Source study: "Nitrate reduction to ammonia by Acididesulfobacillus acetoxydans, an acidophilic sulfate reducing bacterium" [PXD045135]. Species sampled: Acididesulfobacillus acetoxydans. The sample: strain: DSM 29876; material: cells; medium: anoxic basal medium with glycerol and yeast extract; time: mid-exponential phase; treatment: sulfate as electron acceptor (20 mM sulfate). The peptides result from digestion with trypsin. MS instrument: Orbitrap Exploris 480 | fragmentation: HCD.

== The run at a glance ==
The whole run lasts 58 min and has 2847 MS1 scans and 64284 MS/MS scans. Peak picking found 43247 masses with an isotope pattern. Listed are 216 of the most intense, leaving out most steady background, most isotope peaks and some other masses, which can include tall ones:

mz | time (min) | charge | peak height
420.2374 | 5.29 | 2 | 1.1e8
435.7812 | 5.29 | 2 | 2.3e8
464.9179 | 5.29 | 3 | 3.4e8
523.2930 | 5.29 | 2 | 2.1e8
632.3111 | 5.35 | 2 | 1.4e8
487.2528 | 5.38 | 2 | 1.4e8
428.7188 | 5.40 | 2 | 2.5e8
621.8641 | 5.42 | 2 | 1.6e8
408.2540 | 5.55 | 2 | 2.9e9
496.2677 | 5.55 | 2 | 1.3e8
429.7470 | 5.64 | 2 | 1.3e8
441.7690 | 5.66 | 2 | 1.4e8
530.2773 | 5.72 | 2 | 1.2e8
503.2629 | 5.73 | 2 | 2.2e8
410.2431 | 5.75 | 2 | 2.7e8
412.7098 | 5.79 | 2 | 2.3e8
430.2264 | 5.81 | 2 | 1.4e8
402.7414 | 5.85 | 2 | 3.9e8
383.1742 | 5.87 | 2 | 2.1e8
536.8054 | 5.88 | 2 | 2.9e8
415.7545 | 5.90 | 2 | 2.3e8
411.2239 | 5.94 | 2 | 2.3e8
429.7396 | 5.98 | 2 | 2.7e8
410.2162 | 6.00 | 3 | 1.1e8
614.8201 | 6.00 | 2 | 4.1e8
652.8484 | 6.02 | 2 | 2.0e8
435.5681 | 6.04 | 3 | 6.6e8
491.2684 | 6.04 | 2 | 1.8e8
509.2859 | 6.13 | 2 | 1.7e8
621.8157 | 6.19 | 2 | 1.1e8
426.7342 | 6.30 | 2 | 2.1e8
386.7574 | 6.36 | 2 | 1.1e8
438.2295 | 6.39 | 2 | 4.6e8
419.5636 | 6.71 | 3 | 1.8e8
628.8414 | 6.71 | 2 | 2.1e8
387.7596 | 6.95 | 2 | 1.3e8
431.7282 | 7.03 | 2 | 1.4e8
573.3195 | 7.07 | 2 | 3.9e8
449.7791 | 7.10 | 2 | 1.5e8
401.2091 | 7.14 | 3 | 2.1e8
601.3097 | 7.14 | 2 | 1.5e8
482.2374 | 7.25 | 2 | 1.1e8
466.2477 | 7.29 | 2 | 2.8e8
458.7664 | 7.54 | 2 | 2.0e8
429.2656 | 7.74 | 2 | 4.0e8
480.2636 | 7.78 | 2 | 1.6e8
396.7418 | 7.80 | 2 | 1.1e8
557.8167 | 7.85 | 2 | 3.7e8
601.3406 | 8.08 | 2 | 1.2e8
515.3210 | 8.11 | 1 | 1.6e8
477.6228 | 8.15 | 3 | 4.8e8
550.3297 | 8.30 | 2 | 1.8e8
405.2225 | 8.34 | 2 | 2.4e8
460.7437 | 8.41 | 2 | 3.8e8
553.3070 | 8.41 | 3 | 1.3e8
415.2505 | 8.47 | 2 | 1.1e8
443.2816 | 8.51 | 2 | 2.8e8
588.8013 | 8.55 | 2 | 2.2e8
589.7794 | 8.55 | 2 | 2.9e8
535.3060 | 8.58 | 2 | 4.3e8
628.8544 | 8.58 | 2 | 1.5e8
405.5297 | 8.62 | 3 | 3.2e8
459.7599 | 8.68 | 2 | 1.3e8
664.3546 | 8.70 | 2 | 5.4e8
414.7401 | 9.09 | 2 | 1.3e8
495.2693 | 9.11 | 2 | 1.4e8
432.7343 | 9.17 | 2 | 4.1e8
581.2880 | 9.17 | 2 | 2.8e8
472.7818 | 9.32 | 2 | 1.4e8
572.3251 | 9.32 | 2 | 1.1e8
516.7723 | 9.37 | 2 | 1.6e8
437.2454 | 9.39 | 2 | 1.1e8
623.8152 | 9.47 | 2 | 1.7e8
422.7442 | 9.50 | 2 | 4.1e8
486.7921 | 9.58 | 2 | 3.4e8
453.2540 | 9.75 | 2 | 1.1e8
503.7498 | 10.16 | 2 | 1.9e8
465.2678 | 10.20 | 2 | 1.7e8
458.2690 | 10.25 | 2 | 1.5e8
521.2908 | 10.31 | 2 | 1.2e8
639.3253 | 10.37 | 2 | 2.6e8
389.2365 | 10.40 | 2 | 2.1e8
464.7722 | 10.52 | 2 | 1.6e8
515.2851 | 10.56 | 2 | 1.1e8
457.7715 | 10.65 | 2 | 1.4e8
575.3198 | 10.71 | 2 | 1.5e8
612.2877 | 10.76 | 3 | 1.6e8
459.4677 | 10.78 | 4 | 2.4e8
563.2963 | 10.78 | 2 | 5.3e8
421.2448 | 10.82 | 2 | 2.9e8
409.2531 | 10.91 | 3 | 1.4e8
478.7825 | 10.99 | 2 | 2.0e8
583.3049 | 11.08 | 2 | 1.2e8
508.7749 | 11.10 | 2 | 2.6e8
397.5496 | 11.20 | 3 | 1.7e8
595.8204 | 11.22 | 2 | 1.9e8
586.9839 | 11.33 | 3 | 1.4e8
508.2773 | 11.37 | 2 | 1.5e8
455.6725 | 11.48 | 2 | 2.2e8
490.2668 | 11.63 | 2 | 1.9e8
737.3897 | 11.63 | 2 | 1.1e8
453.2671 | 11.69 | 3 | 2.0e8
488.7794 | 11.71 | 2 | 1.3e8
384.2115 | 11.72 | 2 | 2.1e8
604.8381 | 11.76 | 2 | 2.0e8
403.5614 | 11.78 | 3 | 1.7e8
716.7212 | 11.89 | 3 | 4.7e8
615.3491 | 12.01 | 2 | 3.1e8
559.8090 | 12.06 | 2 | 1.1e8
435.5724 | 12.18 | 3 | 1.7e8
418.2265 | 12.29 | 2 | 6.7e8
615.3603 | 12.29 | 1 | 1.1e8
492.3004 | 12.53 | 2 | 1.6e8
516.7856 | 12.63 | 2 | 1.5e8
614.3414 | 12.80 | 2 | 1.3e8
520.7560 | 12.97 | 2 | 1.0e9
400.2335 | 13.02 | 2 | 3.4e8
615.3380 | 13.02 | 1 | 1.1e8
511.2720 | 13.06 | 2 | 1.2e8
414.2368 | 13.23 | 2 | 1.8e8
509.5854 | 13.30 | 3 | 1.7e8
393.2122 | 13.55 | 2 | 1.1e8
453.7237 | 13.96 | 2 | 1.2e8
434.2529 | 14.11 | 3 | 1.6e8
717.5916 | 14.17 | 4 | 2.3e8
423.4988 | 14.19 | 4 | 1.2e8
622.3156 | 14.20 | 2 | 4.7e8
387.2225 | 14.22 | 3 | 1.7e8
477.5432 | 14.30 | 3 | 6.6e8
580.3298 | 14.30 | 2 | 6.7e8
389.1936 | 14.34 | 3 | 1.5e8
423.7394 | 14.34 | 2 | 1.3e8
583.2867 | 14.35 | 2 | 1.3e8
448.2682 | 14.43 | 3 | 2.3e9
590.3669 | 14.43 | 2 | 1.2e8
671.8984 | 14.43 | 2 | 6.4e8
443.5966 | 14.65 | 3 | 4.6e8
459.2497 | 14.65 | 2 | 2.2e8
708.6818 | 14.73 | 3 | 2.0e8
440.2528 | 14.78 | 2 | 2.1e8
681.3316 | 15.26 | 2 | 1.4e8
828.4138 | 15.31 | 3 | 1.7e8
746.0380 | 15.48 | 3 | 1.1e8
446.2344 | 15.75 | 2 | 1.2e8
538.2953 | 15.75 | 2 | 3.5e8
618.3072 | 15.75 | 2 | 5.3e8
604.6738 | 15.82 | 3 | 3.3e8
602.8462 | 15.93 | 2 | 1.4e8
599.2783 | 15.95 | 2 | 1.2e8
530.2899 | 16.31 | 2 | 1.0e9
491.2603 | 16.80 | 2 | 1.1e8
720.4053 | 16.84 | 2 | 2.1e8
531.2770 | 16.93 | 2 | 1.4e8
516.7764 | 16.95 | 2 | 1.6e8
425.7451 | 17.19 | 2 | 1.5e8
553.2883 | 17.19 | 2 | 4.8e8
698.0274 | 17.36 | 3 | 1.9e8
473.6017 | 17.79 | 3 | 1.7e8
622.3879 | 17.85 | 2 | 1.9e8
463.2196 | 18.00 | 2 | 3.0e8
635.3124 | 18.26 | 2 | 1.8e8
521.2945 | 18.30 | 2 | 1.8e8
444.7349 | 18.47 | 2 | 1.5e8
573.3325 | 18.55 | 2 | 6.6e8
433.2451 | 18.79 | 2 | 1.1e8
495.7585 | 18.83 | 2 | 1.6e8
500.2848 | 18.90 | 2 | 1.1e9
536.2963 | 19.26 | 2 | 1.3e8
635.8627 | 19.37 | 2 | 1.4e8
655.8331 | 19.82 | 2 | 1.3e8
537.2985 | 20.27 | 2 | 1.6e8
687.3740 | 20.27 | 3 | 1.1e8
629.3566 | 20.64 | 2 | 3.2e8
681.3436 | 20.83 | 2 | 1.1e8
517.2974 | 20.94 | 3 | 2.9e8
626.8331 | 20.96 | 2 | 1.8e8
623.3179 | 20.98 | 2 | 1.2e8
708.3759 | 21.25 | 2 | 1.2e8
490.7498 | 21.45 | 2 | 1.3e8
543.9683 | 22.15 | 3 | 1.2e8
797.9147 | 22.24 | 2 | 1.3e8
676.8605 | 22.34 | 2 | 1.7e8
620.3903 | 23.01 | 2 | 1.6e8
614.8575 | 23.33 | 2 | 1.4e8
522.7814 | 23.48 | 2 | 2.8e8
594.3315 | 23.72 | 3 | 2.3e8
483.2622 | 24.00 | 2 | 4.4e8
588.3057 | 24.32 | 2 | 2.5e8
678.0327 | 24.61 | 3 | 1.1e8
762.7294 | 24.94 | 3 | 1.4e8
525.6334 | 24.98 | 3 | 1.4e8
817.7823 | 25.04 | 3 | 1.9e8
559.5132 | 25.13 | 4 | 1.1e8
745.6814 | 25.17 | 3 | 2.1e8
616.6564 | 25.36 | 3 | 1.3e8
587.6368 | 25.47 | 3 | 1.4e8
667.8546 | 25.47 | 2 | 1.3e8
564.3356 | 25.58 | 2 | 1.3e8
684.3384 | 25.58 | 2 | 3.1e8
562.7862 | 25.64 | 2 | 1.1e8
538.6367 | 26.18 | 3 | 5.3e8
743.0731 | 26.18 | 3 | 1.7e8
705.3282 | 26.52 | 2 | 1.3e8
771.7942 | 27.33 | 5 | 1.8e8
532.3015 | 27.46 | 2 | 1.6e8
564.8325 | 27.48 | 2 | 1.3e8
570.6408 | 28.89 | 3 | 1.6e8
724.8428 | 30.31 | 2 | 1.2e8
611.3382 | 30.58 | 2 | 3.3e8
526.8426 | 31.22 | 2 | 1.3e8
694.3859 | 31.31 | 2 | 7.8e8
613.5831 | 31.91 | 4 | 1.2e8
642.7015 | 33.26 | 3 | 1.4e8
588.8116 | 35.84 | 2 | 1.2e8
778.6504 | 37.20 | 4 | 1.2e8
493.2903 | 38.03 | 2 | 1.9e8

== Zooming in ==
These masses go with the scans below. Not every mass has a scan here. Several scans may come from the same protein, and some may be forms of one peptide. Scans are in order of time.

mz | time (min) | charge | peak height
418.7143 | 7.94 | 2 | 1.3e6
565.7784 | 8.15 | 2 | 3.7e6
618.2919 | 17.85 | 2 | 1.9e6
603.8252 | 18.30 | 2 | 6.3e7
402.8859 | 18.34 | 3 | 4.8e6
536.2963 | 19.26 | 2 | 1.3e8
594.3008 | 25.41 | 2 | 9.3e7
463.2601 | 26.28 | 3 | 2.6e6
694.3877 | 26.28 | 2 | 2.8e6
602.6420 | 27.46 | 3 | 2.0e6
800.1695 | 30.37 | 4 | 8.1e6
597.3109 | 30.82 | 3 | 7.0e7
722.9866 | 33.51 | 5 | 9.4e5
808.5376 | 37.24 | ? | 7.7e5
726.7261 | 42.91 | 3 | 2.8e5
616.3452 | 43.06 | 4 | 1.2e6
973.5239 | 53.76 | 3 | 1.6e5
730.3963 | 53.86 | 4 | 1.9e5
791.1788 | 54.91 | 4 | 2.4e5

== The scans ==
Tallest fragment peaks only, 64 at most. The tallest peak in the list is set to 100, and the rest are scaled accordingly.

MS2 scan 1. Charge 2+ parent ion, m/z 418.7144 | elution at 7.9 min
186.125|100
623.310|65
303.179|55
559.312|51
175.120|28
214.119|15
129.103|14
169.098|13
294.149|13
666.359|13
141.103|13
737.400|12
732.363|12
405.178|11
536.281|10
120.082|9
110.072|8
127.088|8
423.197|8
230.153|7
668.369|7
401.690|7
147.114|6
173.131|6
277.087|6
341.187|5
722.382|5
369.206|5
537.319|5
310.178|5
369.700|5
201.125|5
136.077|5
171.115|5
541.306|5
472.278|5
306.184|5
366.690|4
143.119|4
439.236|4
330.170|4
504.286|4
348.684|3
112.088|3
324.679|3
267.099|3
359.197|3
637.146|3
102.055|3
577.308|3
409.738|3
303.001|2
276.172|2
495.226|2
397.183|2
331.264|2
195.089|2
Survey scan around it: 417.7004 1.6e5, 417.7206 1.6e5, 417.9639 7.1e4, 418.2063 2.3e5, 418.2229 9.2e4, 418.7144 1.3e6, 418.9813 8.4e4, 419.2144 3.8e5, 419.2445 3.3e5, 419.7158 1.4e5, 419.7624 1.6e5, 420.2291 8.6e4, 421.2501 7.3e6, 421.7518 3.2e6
Suggested sequence: NVSLEM[Oxidation]K
Conf.: 0.99
From: 4Fe-4S ferredoxin-type, iron-sulphur binding domain protein (DEACI_0458, A0A8S0W6G6)
Explained peaks:
| m/z | ion |
|---|---|
| 102.055 | imm. E |
| 129.103 | y1-H2O |
| 147.114 | y1 |
| 186.125 | a2 |
| 214.119 | b2 |
| 230.153 | y2-CH4SO |
| 294.149 | y2 |
| 330.170 | int(SLE) |
| 359.197 | y3-CH4SO |
| 405.178 | y3-H2O |
| 423.197 | y3 |
| 472.278 | y4-CH4SO |
| 536.281 | y4 |
| 559.312 | y5-CH4SO |
| 623.310 | y5 |
| 722.382 | y6 |

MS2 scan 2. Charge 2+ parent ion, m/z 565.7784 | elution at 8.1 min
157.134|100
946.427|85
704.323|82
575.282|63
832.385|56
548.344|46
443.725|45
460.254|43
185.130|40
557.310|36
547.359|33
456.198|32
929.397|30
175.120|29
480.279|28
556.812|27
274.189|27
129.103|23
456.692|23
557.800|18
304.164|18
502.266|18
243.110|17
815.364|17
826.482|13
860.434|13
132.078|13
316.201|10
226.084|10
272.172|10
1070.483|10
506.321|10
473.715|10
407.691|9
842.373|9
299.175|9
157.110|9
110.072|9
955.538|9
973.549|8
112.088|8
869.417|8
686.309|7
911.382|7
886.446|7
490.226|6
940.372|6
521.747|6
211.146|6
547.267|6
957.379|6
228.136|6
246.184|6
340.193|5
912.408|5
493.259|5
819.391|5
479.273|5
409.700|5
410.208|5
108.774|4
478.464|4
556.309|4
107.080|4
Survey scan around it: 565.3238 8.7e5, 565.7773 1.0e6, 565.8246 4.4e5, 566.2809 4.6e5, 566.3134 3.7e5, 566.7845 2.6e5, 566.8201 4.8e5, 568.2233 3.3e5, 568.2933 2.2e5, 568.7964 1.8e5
Suggested sequence: ALNQEDGEVR
Conf.: 0.99
From: DNA-directed RNA polymerase (DEACI_0314, A0A8S0XUS4)
Explained peaks:
| m/z | ion |
|---|---|
| 112.088 | imm. R-NH3 |
| 157.110 | y1-H2O |
| 157.134 | a2 |
| 175.120 | y1 |
| 185.130 | b2 |
| 228.136 | int(LN) |
| 243.110 | int(NQ) |
| 274.189 | y2 |
| 299.175 | b3 |
| 407.691 | y7-H2O 2+ |
| 410.208 | b4-NH3 |
| 460.254 | y4 |
| 473.715 | y8 2+ |
| 521.747 | y9-NH3 2+ |
| 575.282 | y5 |
| 686.309 | y6-H2O |
| 704.323 | y6 |
| 815.364 | y7-NH3 |
| 832.385 | y7 |
| 929.397 | y8-NH3 |
| 946.427 | y8 |

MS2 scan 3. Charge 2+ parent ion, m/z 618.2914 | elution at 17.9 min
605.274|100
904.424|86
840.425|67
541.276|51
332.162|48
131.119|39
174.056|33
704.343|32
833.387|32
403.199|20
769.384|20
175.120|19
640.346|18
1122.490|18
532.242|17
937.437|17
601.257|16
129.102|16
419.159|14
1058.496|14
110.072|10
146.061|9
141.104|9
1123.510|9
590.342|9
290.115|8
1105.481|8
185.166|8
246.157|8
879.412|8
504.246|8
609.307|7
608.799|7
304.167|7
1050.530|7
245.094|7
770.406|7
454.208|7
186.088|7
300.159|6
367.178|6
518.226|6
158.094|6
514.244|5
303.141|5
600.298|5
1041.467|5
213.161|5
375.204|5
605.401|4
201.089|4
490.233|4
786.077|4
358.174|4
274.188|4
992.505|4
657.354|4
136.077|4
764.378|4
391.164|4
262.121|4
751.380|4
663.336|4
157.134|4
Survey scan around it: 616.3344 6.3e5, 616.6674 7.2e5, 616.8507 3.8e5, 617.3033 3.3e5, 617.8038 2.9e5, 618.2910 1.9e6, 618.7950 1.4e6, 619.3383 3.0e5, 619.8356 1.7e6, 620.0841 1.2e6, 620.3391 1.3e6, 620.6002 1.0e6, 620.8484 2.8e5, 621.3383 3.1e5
Suggested sequence: IW[Dioxidation]AEVPM[Oxidation]GER
Conf.: 0.85
Also possible: something else (prob. 0.15)
From: 4Fe-4S ferredoxin-type, iron-sulphur binding domain protein (DEACI_0458, A0A8S0W6G6)
Explained peaks:
| m/z | ion |
|---|---|
| 158.094 | y1-NH3 |
| 175.120 | y1 |
| 201.089 | int(AE) |
| 262.121 | int(W[Dioxidation]A-CO) |
| 290.115 | int(W[Dioxidation]A) |
| 300.159 | int(AEV) |
| 303.141 | y5 2+ |
| 304.167 | y2 |
| 332.162 | b2 |
| 375.204 | a3 |
| 403.199 | b3 |
| 419.159 | int(W[Dioxidation]AE) |
| 504.246 | a4 |
| 518.226 | int(W[Dioxidation]AEV) |
| 532.242 | b4 |
| 541.276 | y5-CH4SO |
| 605.274 | y5 |
| 640.346 | y6-CH4SO |
| 704.343 | y6 |
| 769.384 | y7-CH4SO |
| 833.387 | y7 |
| 840.425 | y8-CH4SO |
| 904.424 | y8 |
| 1058.496 | y9-CH4SO |
| 1122.490 | y9 |

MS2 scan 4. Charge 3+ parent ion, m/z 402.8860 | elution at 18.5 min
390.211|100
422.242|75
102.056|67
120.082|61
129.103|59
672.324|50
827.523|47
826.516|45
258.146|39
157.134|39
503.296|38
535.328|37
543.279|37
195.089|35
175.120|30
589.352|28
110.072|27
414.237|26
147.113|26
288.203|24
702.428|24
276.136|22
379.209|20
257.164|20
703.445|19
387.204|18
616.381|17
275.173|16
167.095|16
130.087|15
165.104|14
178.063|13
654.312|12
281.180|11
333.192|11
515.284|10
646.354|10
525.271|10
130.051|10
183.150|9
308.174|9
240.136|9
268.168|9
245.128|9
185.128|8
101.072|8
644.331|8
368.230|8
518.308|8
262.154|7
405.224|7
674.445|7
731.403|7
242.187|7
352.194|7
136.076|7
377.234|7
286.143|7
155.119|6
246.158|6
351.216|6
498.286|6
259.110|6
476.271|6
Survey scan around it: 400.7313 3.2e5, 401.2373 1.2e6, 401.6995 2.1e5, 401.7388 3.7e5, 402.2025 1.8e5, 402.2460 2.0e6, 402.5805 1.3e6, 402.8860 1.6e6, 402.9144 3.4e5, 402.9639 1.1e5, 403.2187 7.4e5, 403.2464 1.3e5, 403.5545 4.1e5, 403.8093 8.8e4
Suggested sequence: KLGDEELFQK
Conf.: 0.99
From: 4Fe-4S ferredoxin-type, iron-sulphur binding domain protein (DEACI_0458, A0A8S0W6G6)
Explained peaks:
| m/z | ion |
|---|---|
| 101.072 | imm. Q |
| 102.056 | imm. E |
| 120.082 | imm. F |
| 129.103 | y1-H2O |
| 130.087 | y1-NH3 |
| 147.113 | y1 |
| 242.187 | b2 |
| 257.164 | y2-H2O |
| 258.146 | y2-NH3 |
| 268.168 | y4 2+ |
| 275.173 | y2 |
| 286.143 | int(LGD) |
| 414.237 | b4 |
| 422.242 | y3 |
| 515.284 | a5 |
| 525.271 | b5-H2O |
| 535.328 | y4 |
| 543.279 | b5 |
| 644.331 | a6 |
| 646.354 | y5-H2O |
| 654.312 | b6-H2O |
| 672.324 | b6 |
Likely interfering peptide: ALGHPILLGASR [z=3] - y1 175.120, b2 185.128, y2 262.154, y3 333.192, b4 379.209, y4 390.211, y5 503.296, b6 589.352, y6 616.381, y8 826.516

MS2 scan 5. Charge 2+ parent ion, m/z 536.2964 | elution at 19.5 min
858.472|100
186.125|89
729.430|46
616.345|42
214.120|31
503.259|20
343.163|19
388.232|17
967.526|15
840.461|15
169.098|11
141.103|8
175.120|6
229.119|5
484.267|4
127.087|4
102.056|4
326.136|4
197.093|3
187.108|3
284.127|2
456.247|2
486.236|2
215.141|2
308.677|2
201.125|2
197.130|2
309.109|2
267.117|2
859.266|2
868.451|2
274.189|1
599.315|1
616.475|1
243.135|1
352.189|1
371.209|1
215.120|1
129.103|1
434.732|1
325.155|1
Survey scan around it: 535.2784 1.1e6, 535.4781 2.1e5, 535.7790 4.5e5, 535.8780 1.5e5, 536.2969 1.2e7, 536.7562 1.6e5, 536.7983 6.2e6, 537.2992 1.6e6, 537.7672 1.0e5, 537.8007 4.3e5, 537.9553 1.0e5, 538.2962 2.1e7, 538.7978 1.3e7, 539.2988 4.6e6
Suggested sequence: NVEIIDNVR
Conf.: 0.99
From: 4Fe-4S ferredoxin-type, iron-sulphur binding domain protein (DEACI_0458, A0A8S0W6G6)
Explained peaks:
| m/z | ion |
|---|---|
| 102.056 | imm. E |
| 175.120 | y1 |
| 186.125 | a2 |
| 197.093 | b2-NH3 |
| 201.125 | int(VE-CO) |
| 214.120 | b2 |
| 215.141 | int(EI-CO) |
| 229.119 | int(VE) |
| 243.135 | int(EI) |
| 274.189 | y2 |
| 308.677 | y5 2+ |
| 325.155 | b3-H2O |
| 326.136 | b3-NH3 |
| 343.163 | b3 |
| 371.209 | y3-NH3 |
| 388.232 | y3 |
| 456.247 | b4 |
| 486.236 | y4-NH3 |
| 503.259 | y4 |
| 599.315 | y5-NH3 |
| 616.345 | y5 |
| 729.430 | y6 |
| 840.461 | y7-H2O |
| 858.472 | y7 |

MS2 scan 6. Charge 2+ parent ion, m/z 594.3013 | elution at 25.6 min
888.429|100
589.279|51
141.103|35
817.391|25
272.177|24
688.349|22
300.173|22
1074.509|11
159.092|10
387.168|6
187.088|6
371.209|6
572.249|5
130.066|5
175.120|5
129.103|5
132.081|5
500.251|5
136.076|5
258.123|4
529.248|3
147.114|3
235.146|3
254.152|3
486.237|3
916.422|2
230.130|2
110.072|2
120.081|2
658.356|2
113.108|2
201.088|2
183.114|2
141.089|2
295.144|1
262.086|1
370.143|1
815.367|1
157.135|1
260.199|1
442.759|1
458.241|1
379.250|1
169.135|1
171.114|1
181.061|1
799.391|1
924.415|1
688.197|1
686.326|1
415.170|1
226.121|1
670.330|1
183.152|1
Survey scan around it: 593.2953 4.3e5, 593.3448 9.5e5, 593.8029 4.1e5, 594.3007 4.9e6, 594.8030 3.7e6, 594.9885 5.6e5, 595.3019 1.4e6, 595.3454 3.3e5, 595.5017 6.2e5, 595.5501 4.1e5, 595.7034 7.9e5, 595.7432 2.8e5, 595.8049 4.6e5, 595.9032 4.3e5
Suggested sequence: IWAEVPMGER
Conf.: 0.99
From: 4Fe-4S ferredoxin-type, iron-sulphur binding domain protein (DEACI_0458, A0A8S0W6G6)
Explained peaks:
| m/z | ion |
|---|---|
| 159.092 | imm. W |
| 175.120 | y1 |
| 201.088 | int(AE) |
| 230.130 | int(WA-CO) |
| 258.123 | int(WA) |
| 272.177 | a2 |
| 295.144 | y5 2+ |
| 300.173 | b2 |
| 371.209 | b3 |
| 387.168 | int(WAE) |
| 486.237 | int(WAEV) |
| 500.251 | b4 |
| 529.248 | y9-NH3 2+ |
| 572.249 | y5-NH3 |
| 589.279 | y5 |
| 688.349 | y6 |
| 817.391 | y7 |
| 888.429 | y8 |
| 1074.509 | y9 |

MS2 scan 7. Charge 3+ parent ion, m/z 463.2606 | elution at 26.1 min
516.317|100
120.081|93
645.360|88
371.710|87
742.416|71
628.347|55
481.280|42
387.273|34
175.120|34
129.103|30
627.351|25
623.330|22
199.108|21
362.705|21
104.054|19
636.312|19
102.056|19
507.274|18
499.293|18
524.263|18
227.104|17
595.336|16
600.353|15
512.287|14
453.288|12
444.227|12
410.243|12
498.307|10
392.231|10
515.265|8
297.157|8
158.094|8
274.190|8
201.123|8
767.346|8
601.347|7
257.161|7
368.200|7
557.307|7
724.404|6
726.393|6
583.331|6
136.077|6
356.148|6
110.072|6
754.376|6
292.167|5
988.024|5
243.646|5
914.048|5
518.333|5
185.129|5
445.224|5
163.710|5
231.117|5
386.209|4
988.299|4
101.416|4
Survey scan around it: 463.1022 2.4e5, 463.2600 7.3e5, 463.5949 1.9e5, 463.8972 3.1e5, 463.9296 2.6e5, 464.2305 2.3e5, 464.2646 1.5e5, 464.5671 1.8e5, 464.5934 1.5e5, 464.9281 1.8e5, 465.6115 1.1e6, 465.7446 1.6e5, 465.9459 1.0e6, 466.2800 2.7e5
Suggested sequence: EGKLAFPEELVR
Conf.: 0.99
From: 4Fe-4S ferredoxin-type, iron-sulphur binding domain protein (DEACI_0458, A0A8S0W6G6)
Explained peaks:
| m/z | ion |
|---|---|
| 102.056 | a1 |
| 120.081 | imm. F |
| 158.094 | y1-NH3 |
| 175.120 | y1 |
| 185.129 | int(LA) |
| 199.108 | int(PE-CO) |
| 227.104 | int(PE) |
| 257.161 | y2-NH3 |
| 274.190 | y2 |
| 297.157 | b3-H2O |
| 356.148 | int(PEE) |
| 362.705 | y6-H2O 2+ |
| 371.710 | y6 2+ |
| 387.273 | y3 |
| 410.243 | b4-H2O |
| 481.280 | b5-H2O |
| 498.307 | y4-H2O |
| 499.293 | b5 |
| 516.317 | y4 |
| 601.347 | y10 2+ |
| 627.351 | y5-H2O |
| 628.347 | b6-H2O |
| 645.360 | y5 |
| 724.404 | y6-H2O |
| 726.393 | b7-NH3 |
| 742.416 | y6 |
Likely interfering peptide: RFYGVMEGQFR [z=3] - y4 507.274, b4 524.263, b5 623.330, y5 636.312, b6 754.376

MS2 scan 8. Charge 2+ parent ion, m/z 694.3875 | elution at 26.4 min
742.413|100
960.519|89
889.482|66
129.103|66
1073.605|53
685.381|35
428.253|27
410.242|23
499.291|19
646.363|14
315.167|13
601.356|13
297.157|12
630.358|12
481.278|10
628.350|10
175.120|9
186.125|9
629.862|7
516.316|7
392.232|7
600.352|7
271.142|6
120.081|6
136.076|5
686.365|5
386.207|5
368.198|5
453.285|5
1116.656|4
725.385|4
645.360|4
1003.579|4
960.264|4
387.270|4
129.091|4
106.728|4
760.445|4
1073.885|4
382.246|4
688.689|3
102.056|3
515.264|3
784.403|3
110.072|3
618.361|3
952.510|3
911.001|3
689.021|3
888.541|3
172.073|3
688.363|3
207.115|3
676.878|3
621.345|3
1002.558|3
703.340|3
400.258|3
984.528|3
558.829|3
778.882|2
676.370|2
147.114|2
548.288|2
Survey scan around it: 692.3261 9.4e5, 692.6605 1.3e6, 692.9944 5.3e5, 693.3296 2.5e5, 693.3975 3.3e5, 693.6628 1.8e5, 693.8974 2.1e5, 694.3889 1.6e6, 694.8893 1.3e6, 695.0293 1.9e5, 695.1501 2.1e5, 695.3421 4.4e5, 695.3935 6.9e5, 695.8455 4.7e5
The same neutral mass as scan 7, at another charge and at about the same time. Shared peaks include scan 7's b5, y1, y3, y4, y5, y6 and y10 2+.
Suggested sequence: EGKLAFPEELVR
Conf.: 0.99
From: 4Fe-4S ferredoxin-type, iron-sulphur binding domain protein (DEACI_0458, A0A8S0W6G6)
Explained peaks:
| m/z | ion |
|---|---|
| 102.056 | a1 |
| 120.081 | imm. F |
| 175.120 | y1 |
| 186.125 | int(GK) |
| 297.157 | b3-H2O |
| 315.167 | b3 |
| 387.270 | y3 |
| 400.258 | a4 |
| 410.242 | b4-H2O |
| 428.253 | b4 |
| 481.278 | b5-H2O |
| 499.291 | b5 |
| 516.316 | y4 |
| 601.356 | y10 2+ |
| 618.361 | a6 |
| 621.345 | y11-NH3 2+ |
| 628.350 | b6-H2O |
| 629.862 | y11 2+ |
| 645.360 | y5 |
| 646.363 | b6 |
| 685.381 | precursor-H2O 2+ |
| 725.385 | y6-NH3 |
| 742.413 | y6 |
| 889.482 | y7 |
| 960.519 | y8 |
| 1073.605 | y9 |

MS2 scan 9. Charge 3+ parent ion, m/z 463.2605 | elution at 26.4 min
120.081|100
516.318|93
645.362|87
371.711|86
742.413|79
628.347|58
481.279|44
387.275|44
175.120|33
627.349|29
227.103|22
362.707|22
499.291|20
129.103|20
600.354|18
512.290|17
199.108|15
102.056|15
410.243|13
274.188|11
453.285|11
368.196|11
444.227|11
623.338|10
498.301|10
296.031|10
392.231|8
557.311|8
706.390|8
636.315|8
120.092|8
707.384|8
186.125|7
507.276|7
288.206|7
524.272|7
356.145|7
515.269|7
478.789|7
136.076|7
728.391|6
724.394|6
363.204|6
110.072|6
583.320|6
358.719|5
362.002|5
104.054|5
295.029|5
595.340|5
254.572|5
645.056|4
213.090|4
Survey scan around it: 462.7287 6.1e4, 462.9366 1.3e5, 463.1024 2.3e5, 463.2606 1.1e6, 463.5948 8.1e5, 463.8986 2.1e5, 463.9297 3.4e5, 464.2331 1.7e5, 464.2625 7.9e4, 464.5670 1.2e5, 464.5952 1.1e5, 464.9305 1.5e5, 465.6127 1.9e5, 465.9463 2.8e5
Same precursor as scan 7 and at about the same time. Recurring here: that scan's b5, y1, y2, y3, y4, y5, y6 and y6 2+.
Suggested sequence: EGKLAFPEELVR
Conf.: 0.99
From: 4Fe-4S ferredoxin-type, iron-sulphur binding domain protein (DEACI_0458, A0A8S0W6G6)
Explained peaks:
| m/z | ion |
|---|---|
| 102.056 | a1 |
| 120.081 | imm. F |
| 175.120 | y1 |
| 186.125 | int(GK) |
| 199.108 | int(PE-CO) |
| 227.103 | int(PE) |
| 274.188 | y2 |
| 356.145 | int(PEE) |
| 362.707 | y6-H2O 2+ |
| 363.204 | b7-H2O 2+ |
| 371.711 | y6 2+ |
| 387.275 | y3 |
| 410.243 | b4-H2O |
| 481.279 | b5-H2O |
| 499.291 | b5 |
| 516.318 | y4 |
| 627.349 | y5-H2O |
| 628.347 | b6-H2O |
| 645.362 | y5 |
| 742.413 | y6 |

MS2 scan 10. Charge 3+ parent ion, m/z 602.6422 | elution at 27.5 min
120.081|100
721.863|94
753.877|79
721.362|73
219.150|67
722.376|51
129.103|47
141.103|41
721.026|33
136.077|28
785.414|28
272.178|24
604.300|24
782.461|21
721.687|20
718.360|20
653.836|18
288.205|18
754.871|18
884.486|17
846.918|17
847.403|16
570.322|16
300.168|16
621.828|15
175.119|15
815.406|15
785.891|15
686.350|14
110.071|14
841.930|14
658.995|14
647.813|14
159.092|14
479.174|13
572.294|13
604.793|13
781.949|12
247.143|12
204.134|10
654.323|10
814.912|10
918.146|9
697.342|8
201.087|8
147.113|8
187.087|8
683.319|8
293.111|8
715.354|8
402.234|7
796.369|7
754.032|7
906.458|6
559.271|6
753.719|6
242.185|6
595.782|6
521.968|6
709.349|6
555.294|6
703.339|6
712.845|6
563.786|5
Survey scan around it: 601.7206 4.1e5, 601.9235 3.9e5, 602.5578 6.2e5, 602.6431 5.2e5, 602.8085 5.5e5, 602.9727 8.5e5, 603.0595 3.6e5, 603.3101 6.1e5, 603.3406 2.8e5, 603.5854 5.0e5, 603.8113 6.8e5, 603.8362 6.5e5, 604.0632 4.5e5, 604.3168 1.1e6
Compared with scan 6, this peptide measures about 618.32 Da heavier. The peaks in common include that scan's b2 and y1. Moved by the same mass, divided by the ion's charge: that scan's y5 2+ to 604.300 (y10 2+ here).
Suggested sequence: IWAEVPM[Oxidation]GERFGELR
Conf.: 0.99
From: 4Fe-4S ferredoxin-type, iron-sulphur binding domain protein (DEACI_0458, A0A8S0W6G6)
Explained peaks:
| m/z | ion |
|---|---|
| 120.081 | imm. F |
| 159.092 | imm. W |
| 175.119 | y1 |
| 272.178 | a2 |
| 288.205 | y2 |
| 300.168 | b2 |
| 595.782 | y10-NH3 2+ |
| 604.300 | y10 2+ |
| 653.836 | y11 2+ |
| 709.349 | y12-H2O 2+ |
| 718.360 | y12 2+ |
| 753.877 | y13 2+ |
| 814.912 | y14-CH4SO 2+ |
| 846.918 | y14 2+ |

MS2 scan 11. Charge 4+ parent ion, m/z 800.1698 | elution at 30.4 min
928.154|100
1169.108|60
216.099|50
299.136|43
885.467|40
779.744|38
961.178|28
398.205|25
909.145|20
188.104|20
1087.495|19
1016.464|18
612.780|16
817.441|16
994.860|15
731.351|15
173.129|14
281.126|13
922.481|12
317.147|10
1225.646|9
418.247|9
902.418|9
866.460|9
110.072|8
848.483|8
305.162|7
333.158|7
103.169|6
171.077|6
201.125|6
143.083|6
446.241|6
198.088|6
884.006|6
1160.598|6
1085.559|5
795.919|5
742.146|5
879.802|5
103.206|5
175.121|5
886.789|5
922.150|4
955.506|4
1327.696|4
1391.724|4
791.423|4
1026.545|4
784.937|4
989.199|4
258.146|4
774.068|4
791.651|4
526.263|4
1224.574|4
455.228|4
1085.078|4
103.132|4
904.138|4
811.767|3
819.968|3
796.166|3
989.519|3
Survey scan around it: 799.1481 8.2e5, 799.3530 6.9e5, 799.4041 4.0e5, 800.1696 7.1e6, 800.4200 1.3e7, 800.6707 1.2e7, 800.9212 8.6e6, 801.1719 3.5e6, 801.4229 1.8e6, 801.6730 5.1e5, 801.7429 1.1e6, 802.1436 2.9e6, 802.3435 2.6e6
Suggested sequence: NTTVGAGFLPAHLRPIAGSLHANGNPWSGER
Conf.: 0.99
From: 4Fe-4S ferredoxin-type, iron-sulphur binding domain protein (DEACI_0458, A0A8S0W6G6)
Explained peaks:
| m/z | ion |
|---|---|
| 110.072 | imm. H |
| 173.129 | int(TV-CO) |
| 175.121 | y1 |
| 188.104 | a2 |
| 198.088 | b2-H2O |
| 201.125 | int(TV) |
| 216.099 | b2 |
| 258.146 | int(TVG) |
| 299.136 | b3-H2O |
| 317.147 | b3 |
| 333.158 | int(GAGF) |
| 398.205 | b4-H2O |
| 455.228 | b5-H2O |
| 526.263 | b6-H2O |
| 612.780 | y11 2+ |
| 731.351 | y6 |
| 779.744 | y22 3+ |
| 795.919 | precursor-NH3 4+ |
| 796.166 | precursor-NH3 4+ isotope |
| 817.441 | y23 3+ |
| 866.460 | y24 3+ |
| 885.467 | y25 3+ |
| 902.418 | y8 |
| 909.145 | y26 3+ |
| 928.154 | y27 3+ |
| 961.178 | y28 3+ |
| 994.860 | y29 3+ |
| 1016.464 | y9 |
| 1087.495 | y10 |
| 1160.598 | y22-NH3 2+ |
| 1169.108 | y22 2+ |
| 1225.646 | y23 2+ |
| 1327.696 | y25 2+ |
| 1391.724 | y27 2+ |

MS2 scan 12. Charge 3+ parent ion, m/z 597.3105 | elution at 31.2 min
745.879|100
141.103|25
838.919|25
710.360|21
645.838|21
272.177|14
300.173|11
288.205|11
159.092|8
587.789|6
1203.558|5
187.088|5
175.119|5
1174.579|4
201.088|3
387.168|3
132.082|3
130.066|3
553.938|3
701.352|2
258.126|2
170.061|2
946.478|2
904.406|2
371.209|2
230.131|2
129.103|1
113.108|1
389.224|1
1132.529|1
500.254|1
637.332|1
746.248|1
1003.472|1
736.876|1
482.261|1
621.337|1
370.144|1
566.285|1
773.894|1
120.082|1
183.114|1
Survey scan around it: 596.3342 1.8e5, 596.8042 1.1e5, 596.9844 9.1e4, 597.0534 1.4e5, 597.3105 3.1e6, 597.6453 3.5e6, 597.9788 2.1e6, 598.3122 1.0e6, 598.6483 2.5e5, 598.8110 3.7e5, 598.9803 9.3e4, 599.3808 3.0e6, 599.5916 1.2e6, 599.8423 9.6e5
Against scan 10, this peptide measures about 16.00 Da lighter. Shared peaks include scan 10's b2, y1 and y2. Shifted by that mass, divided by the ion's charge: that scan's y11 2+ to 645.838, y12 2+ to 710.360, y13 2+ to 745.879, y14 2+ to 838.919.
Suggested sequence: IWAEVPMGERFGELR
Conf.: 0.99
From: 4Fe-4S ferredoxin-type, iron-sulphur binding domain protein (DEACI_0458, A0A8S0W6G6)
Explained peaks:
| m/z | ion |
|---|---|
| 120.082 | imm. F |
| 159.092 | imm. W |
| 175.119 | y1 |
| 201.088 | int(AE) |
| 230.131 | int(WA-CO) |
| 258.126 | int(WA) |
| 272.177 | a2 |
| 288.205 | y2 |
| 300.173 | b2 |
| 371.209 | b3 |
| 387.168 | int(WAE) |
| 389.224 | y6 2+ |
| 482.261 | y8 2+ |
| 500.254 | b4 |
| 587.789 | y10-NH3 2+ |
| 621.337 | y5 |
| 637.332 | y11-NH3 2+ |
| 645.838 | y11 2+ |
| 701.352 | y12-H2O 2+ |
| 710.360 | y12 2+ |
| 736.876 | y13-H2O 2+ |
| 745.879 | y13 2+ |
| 838.919 | y14 2+ |
| 946.478 | y8-NH3 |
| 1174.579 | y10-NH3 |

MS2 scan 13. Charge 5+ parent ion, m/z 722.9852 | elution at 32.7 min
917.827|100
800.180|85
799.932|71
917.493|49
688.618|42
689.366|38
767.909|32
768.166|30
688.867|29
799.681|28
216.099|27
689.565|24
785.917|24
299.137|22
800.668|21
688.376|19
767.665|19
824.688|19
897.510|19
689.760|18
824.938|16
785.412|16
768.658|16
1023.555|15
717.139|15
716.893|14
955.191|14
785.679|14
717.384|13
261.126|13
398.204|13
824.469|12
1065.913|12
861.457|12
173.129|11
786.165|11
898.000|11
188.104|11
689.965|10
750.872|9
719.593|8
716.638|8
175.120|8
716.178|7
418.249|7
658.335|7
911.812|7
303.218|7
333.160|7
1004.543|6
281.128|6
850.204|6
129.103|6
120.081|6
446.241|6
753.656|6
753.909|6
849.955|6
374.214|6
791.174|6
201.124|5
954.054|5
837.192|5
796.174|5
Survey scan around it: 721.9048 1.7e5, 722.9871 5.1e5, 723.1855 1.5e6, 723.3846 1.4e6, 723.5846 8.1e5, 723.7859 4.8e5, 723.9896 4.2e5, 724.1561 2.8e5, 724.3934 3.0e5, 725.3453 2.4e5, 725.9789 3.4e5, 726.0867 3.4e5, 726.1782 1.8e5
Relative to scan 11, this peptide measures about 413.24 Da heavier. Shared peaks include scan 11's b2 and y1. Shifted by that mass, divided by the ion's charge: scan 11's y23 3+ to 955.191 (y26 3+ here), y27 3+ to 1065.913 (y30 3+ here).
Suggested sequence: NTTVGAGFLPAHLRPIAGSLHANGNPWSGEREKR
Conf.: 0.90
From: 4Fe-4S ferredoxin-type, iron-sulphur binding domain protein (DEACI_0458, A0A8S0W6G6)
Explained peaks:
| m/z | ion |
|---|---|
| 120.081 | imm. F |
| 175.120 | y1 |
| 188.104 | a2 |
| 216.099 | b2 |
| 299.137 | b3-H2O |
| 303.218 | y2 |
| 398.204 | b4-H2O |
| 658.335 | y11 2+ |
| 719.593 | precursor-NH3 5+ |
| 750.872 | y13 2+ |
| 861.457 | b9 |
| 917.493 | b27 3+ |
| 917.827 | b27 3+ isotope |
| 955.191 | y26 3+ |
| 1065.913 | y30 3+ |

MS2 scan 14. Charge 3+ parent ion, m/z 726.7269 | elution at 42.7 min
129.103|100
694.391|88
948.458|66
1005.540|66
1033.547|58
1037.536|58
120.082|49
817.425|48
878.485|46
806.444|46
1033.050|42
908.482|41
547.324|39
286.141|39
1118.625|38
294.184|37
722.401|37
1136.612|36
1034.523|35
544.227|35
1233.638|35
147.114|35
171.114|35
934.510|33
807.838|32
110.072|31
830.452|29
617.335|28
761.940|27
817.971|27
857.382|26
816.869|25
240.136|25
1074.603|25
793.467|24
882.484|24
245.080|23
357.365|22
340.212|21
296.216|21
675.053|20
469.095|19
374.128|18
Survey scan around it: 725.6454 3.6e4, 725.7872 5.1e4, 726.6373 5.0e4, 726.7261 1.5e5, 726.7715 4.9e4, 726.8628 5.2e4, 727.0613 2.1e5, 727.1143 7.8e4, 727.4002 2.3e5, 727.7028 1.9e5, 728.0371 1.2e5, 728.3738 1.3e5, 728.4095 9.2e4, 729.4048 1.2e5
Suggested sequence: LGDEELFQKLAQGNIDLFK
Conf.: 0.99
From: 4Fe-4S ferredoxin-type, iron-sulphur binding domain protein (DEACI_0458, A0A8S0W6G6)
Explained peaks:
| m/z | ion |
|---|---|
| 120.082 | imm. F |
| 129.103 | y1-H2O |
| 147.114 | y1 |
| 171.114 | b2 |
| 286.141 | b3 |
| 294.184 | y2 |
| 544.227 | b5 |
| 806.444 | y7 |
| 817.971 | y14 2+ |
| 882.484 | y15 2+ |
| 934.510 | y8 |
| 1005.540 | y9 |
| 1033.050 | y18 2+ |
| 1033.547 | y18 2+ isotope |
| 1118.625 | y10 |

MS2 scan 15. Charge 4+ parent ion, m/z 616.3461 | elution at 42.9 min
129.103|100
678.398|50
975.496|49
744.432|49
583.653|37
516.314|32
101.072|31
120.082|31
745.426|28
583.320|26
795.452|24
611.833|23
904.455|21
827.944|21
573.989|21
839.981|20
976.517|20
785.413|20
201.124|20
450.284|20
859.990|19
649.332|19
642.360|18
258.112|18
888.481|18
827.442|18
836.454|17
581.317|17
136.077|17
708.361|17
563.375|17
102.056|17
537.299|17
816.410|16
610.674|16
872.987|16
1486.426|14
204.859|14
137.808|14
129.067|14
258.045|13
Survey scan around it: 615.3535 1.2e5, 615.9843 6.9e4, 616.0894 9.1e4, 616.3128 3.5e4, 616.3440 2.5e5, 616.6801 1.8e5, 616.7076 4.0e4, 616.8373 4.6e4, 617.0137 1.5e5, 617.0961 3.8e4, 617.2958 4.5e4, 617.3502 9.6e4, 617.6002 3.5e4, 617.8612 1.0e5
Suggested sequence: KLGDEELFQKLAQGNIDLFKR
Conf.: 0.90
From: 4Fe-4S ferredoxin-type, iron-sulphur binding domain protein (DEACI_0458, A0A8S0W6G6)
Explained peaks:
| m/z | ion |
|---|---|
| 101.072 | imm. Q |
| 102.056 | imm. E |
| 120.082 | imm. F |
| 450.284 | y3 |
| 537.299 | y9-NH3 2+ |
| 563.375 | y4 |
| 581.317 | y10 2+ |
| 611.833 | precursor-H2O 4+ |
| 642.360 | b11-H2O 2+ |
| 678.398 | y5 |
| 785.413 | b7 |
| 827.442 | b15-H2O 2+ |
| 827.944 | b15-NH3 2+ |
| 836.454 | b15 2+ |
| 888.481 | y7-NH3 |
Likely interfering peptide: GAEVYRDLAKEVLERV [z=3] - b2 129.067, b3 258.112, y6 744.432, b8 904.455, b9 975.496

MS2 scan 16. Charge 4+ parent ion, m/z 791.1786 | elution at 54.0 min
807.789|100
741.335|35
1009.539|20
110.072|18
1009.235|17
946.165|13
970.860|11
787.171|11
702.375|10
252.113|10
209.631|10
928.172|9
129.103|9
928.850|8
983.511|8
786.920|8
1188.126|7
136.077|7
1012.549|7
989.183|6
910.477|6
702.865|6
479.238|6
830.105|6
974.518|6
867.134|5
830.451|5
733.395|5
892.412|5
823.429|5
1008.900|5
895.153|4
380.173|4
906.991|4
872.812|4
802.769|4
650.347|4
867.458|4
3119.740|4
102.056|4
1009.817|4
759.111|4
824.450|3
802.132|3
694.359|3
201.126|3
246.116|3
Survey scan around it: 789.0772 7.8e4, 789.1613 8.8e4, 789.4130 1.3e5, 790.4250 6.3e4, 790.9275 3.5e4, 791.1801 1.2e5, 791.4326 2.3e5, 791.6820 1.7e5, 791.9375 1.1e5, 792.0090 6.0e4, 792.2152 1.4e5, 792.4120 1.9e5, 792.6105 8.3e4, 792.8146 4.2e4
Suggested sequence: HNQVFDPPRELIQAIPGVEFVELDRSR
Conf.: 0.90
From: 4Fe-4S ferredoxin-type, iron-sulphur binding domain protein (DEACI_0458, A0A8S0W6G6)
Explained peaks:
| m/z | ion |
|---|---|
| 102.056 | imm. E |
| 110.072 | imm. H |
| 209.631 | y3 2+ |
| 252.113 | b2 |
| 380.173 | b3 |
| 479.238 | b4 |
| 702.375 | y12 2+ |
| 741.335 | b6 |
| 786.920 | precursor-NH3 4+ |
| 787.171 | precursor-NH3 4+ isotope |
| 807.789 | y21 3+ |
| 823.429 | b14 2+ |
| 895.153 | y23 3+ |
| 928.172 | y24 3+ |
| 970.860 | y25 3+ |

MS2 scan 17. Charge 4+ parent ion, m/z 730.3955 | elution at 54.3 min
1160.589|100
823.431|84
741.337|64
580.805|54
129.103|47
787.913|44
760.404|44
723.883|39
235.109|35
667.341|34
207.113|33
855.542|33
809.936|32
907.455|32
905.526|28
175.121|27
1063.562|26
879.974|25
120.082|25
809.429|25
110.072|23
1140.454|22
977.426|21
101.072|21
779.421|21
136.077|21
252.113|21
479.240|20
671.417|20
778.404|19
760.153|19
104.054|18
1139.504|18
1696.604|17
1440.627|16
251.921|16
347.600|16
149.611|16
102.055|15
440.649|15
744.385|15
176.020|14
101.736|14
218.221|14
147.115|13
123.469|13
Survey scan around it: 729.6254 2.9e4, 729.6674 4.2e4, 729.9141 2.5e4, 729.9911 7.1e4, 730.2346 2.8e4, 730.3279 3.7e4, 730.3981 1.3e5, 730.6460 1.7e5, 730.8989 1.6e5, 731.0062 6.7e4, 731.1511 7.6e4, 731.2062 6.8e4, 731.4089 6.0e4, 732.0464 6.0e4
Against scan 16, this peptide measures about 243.13 Da lighter. The peaks in common include that scan's b2, b4, b6 and b14 2+. Shifted by that mass, divided by the ion's charge: that scan's y12 2+ to 580.805 (y10 2+ here).
Suggested sequence: HNQVFDPPRELIQAIPGVEFVELDR
Conf.: 0.90
From: 4Fe-4S ferredoxin-type, iron-sulphur binding domain protein (DEACI_0458, A0A8S0W6G6)
Explained peaks:
| m/z | ion |
|---|---|
| 101.072 | imm. Q |
| 102.055 | imm. E |
| 110.072 | imm. H |
| 120.082 | imm. F |
| 175.121 | y1 |
| 252.113 | b2 |
| 479.240 | b4 |
| 580.805 | y10 2+ |
| 667.341 | b11 2+ |
| 723.883 | b12 2+ |
| 741.337 | b6 |
| 760.404 | y6-H2O |
| 787.913 | b13 2+ |
| 823.431 | b14 2+ |
| 879.974 | b15 2+ |
| 907.455 | y7 |

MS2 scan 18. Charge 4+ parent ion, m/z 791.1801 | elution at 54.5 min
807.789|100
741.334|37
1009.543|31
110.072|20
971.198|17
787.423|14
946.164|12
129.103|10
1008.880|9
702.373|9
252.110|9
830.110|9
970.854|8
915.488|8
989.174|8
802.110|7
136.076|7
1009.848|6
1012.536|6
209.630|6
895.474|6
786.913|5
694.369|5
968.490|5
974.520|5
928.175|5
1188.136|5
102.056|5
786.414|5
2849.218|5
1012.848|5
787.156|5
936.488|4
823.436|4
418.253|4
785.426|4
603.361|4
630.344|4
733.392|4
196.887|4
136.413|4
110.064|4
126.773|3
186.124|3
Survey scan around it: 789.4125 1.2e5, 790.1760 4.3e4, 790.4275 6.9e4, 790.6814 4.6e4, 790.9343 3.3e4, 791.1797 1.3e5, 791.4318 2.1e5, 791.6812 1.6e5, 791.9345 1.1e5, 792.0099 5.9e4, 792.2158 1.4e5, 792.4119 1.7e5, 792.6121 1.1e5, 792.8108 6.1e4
Same precursor as scan 16. The peaks in common include scan 16's b2, b6, b14 2+, y3 2+, y12 2+, y21 3+, y24 3+ and y25 3+.
Suggested sequence: HNQVFDPPRELIQAIPGVEFVELDRSR
Conf.: 0.90
From: 4Fe-4S ferredoxin-type, iron-sulphur binding domain protein (DEACI_0458, A0A8S0W6G6)
Explained peaks:
| m/z | ion |
|---|---|
| 102.056 | imm. E |
| 110.072 | imm. H |
| 209.630 | y3 2+ |
| 252.110 | b2 |
| 418.253 | y3 |
| 702.373 | y12 2+ |
| 741.334 | b6 |
| 785.426 | y14-H2O 2+ |
| 786.913 | precursor-NH3 4+ |
| 807.789 | y21 3+ |
| 823.436 | b14 2+ |
| 915.488 | b24 3+ |
| 928.175 | y24 3+ |
| 970.854 | y25 3+ |
| 1008.880 | y26 3+ |

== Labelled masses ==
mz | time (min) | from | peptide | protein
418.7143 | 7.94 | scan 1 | NVSLEM[Oxidation]K | 4Fe-4S ferredoxin-type, iron-sulphur binding domain protein (A0A8S0W6G6)
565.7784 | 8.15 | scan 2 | ALNQEDGEVR | DNA-directed RNA polymerase (A0A8S0XUS4)
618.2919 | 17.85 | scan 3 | IW[Dioxidation]AEVPM[Oxidation]GER | 4Fe-4S ferredoxin-type, iron-sulphur binding domain protein (A0A8S0W6G6)
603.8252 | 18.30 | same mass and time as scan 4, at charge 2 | KLGDEELFQK | 4Fe-4S ferredoxin-type, iron-sulphur binding domain protein (A0A8S0W6G6)
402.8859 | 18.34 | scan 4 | KLGDEELFQK | 4Fe-4S ferredoxin-type, iron-sulphur binding domain protein (A0A8S0W6G6)
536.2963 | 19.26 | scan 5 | NVEIIDNVR | 4Fe-4S ferredoxin-type, iron-sulphur binding domain protein (A0A8S0W6G6)
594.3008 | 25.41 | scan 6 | IWAEVPMGER | 4Fe-4S ferredoxin-type, iron-sulphur binding domain protein (A0A8S0W6G6)
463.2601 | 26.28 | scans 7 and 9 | EGKLAFPEELVR | 4Fe-4S ferredoxin-type, iron-sulphur binding domain protein (A0A8S0W6G6)
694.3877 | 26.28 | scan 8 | EGKLAFPEELVR | 4Fe-4S ferredoxin-type, iron-sulphur binding domain protein (A0A8S0W6G6)
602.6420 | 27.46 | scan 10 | IWAEVPM[Oxidation]GERFGELR | 4Fe-4S ferredoxin-type, iron-sulphur binding domain protein (A0A8S0W6G6)
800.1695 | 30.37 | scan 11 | NTTVGAGFLPAHLRPIAGSLHANGNPWSGER | 4Fe-4S ferredoxin-type, iron-sulphur binding domain protein (A0A8S0W6G6)
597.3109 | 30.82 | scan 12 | IWAEVPMGERFGELR | 4Fe-4S ferredoxin-type, iron-sulphur binding domain protein (A0A8S0W6G6)
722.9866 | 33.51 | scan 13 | NTTVGAGFLPAHLRPIAGSLHANGNPWSGEREKR | 4Fe-4S ferredoxin-type, iron-sulphur binding domain protein (A0A8S0W6G6)
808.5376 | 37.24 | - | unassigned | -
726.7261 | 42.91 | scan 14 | LGDEELFQKLAQGNIDLFK | 4Fe-4S ferredoxin-type, iron-sulphur binding domain protein (A0A8S0W6G6)
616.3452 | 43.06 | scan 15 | KLGDEELFQKLAQGNIDLFKR | 4Fe-4S ferredoxin-type, iron-sulphur binding domain protein (A0A8S0W6G6)
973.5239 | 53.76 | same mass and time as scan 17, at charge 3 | HNQVFDPPRELIQAIPGVEFVELDR | 4Fe-4S ferredoxin-type, iron-sulphur binding domain protein (A0A8S0W6G6)
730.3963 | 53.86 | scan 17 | HNQVFDPPRELIQAIPGVEFVELDR | 4Fe-4S ferredoxin-type, iron-sulphur binding domain protein (A0A8S0W6G6)
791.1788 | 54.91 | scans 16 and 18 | HNQVFDPPRELIQAIPGVEFVELDRSR | 4Fe-4S ferredoxin-type, iron-sulphur binding domain protein (A0A8S0W6G6)

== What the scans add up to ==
- Scans 1, 3, 4, 5, 6, 7, 8, 9, 10, 11, 12, 13, 14, 15, 16, 17 and 18: 12 peptides of 4Fe-4S ferredoxin-type, iron-sulphur binding domain protein (DEACI_0458, A0A8S0W6G6). These scans cover residues 6-12, 87-95, 99-132, 198-218, 261-272, 285-311 and 324-338 of its 390 residues.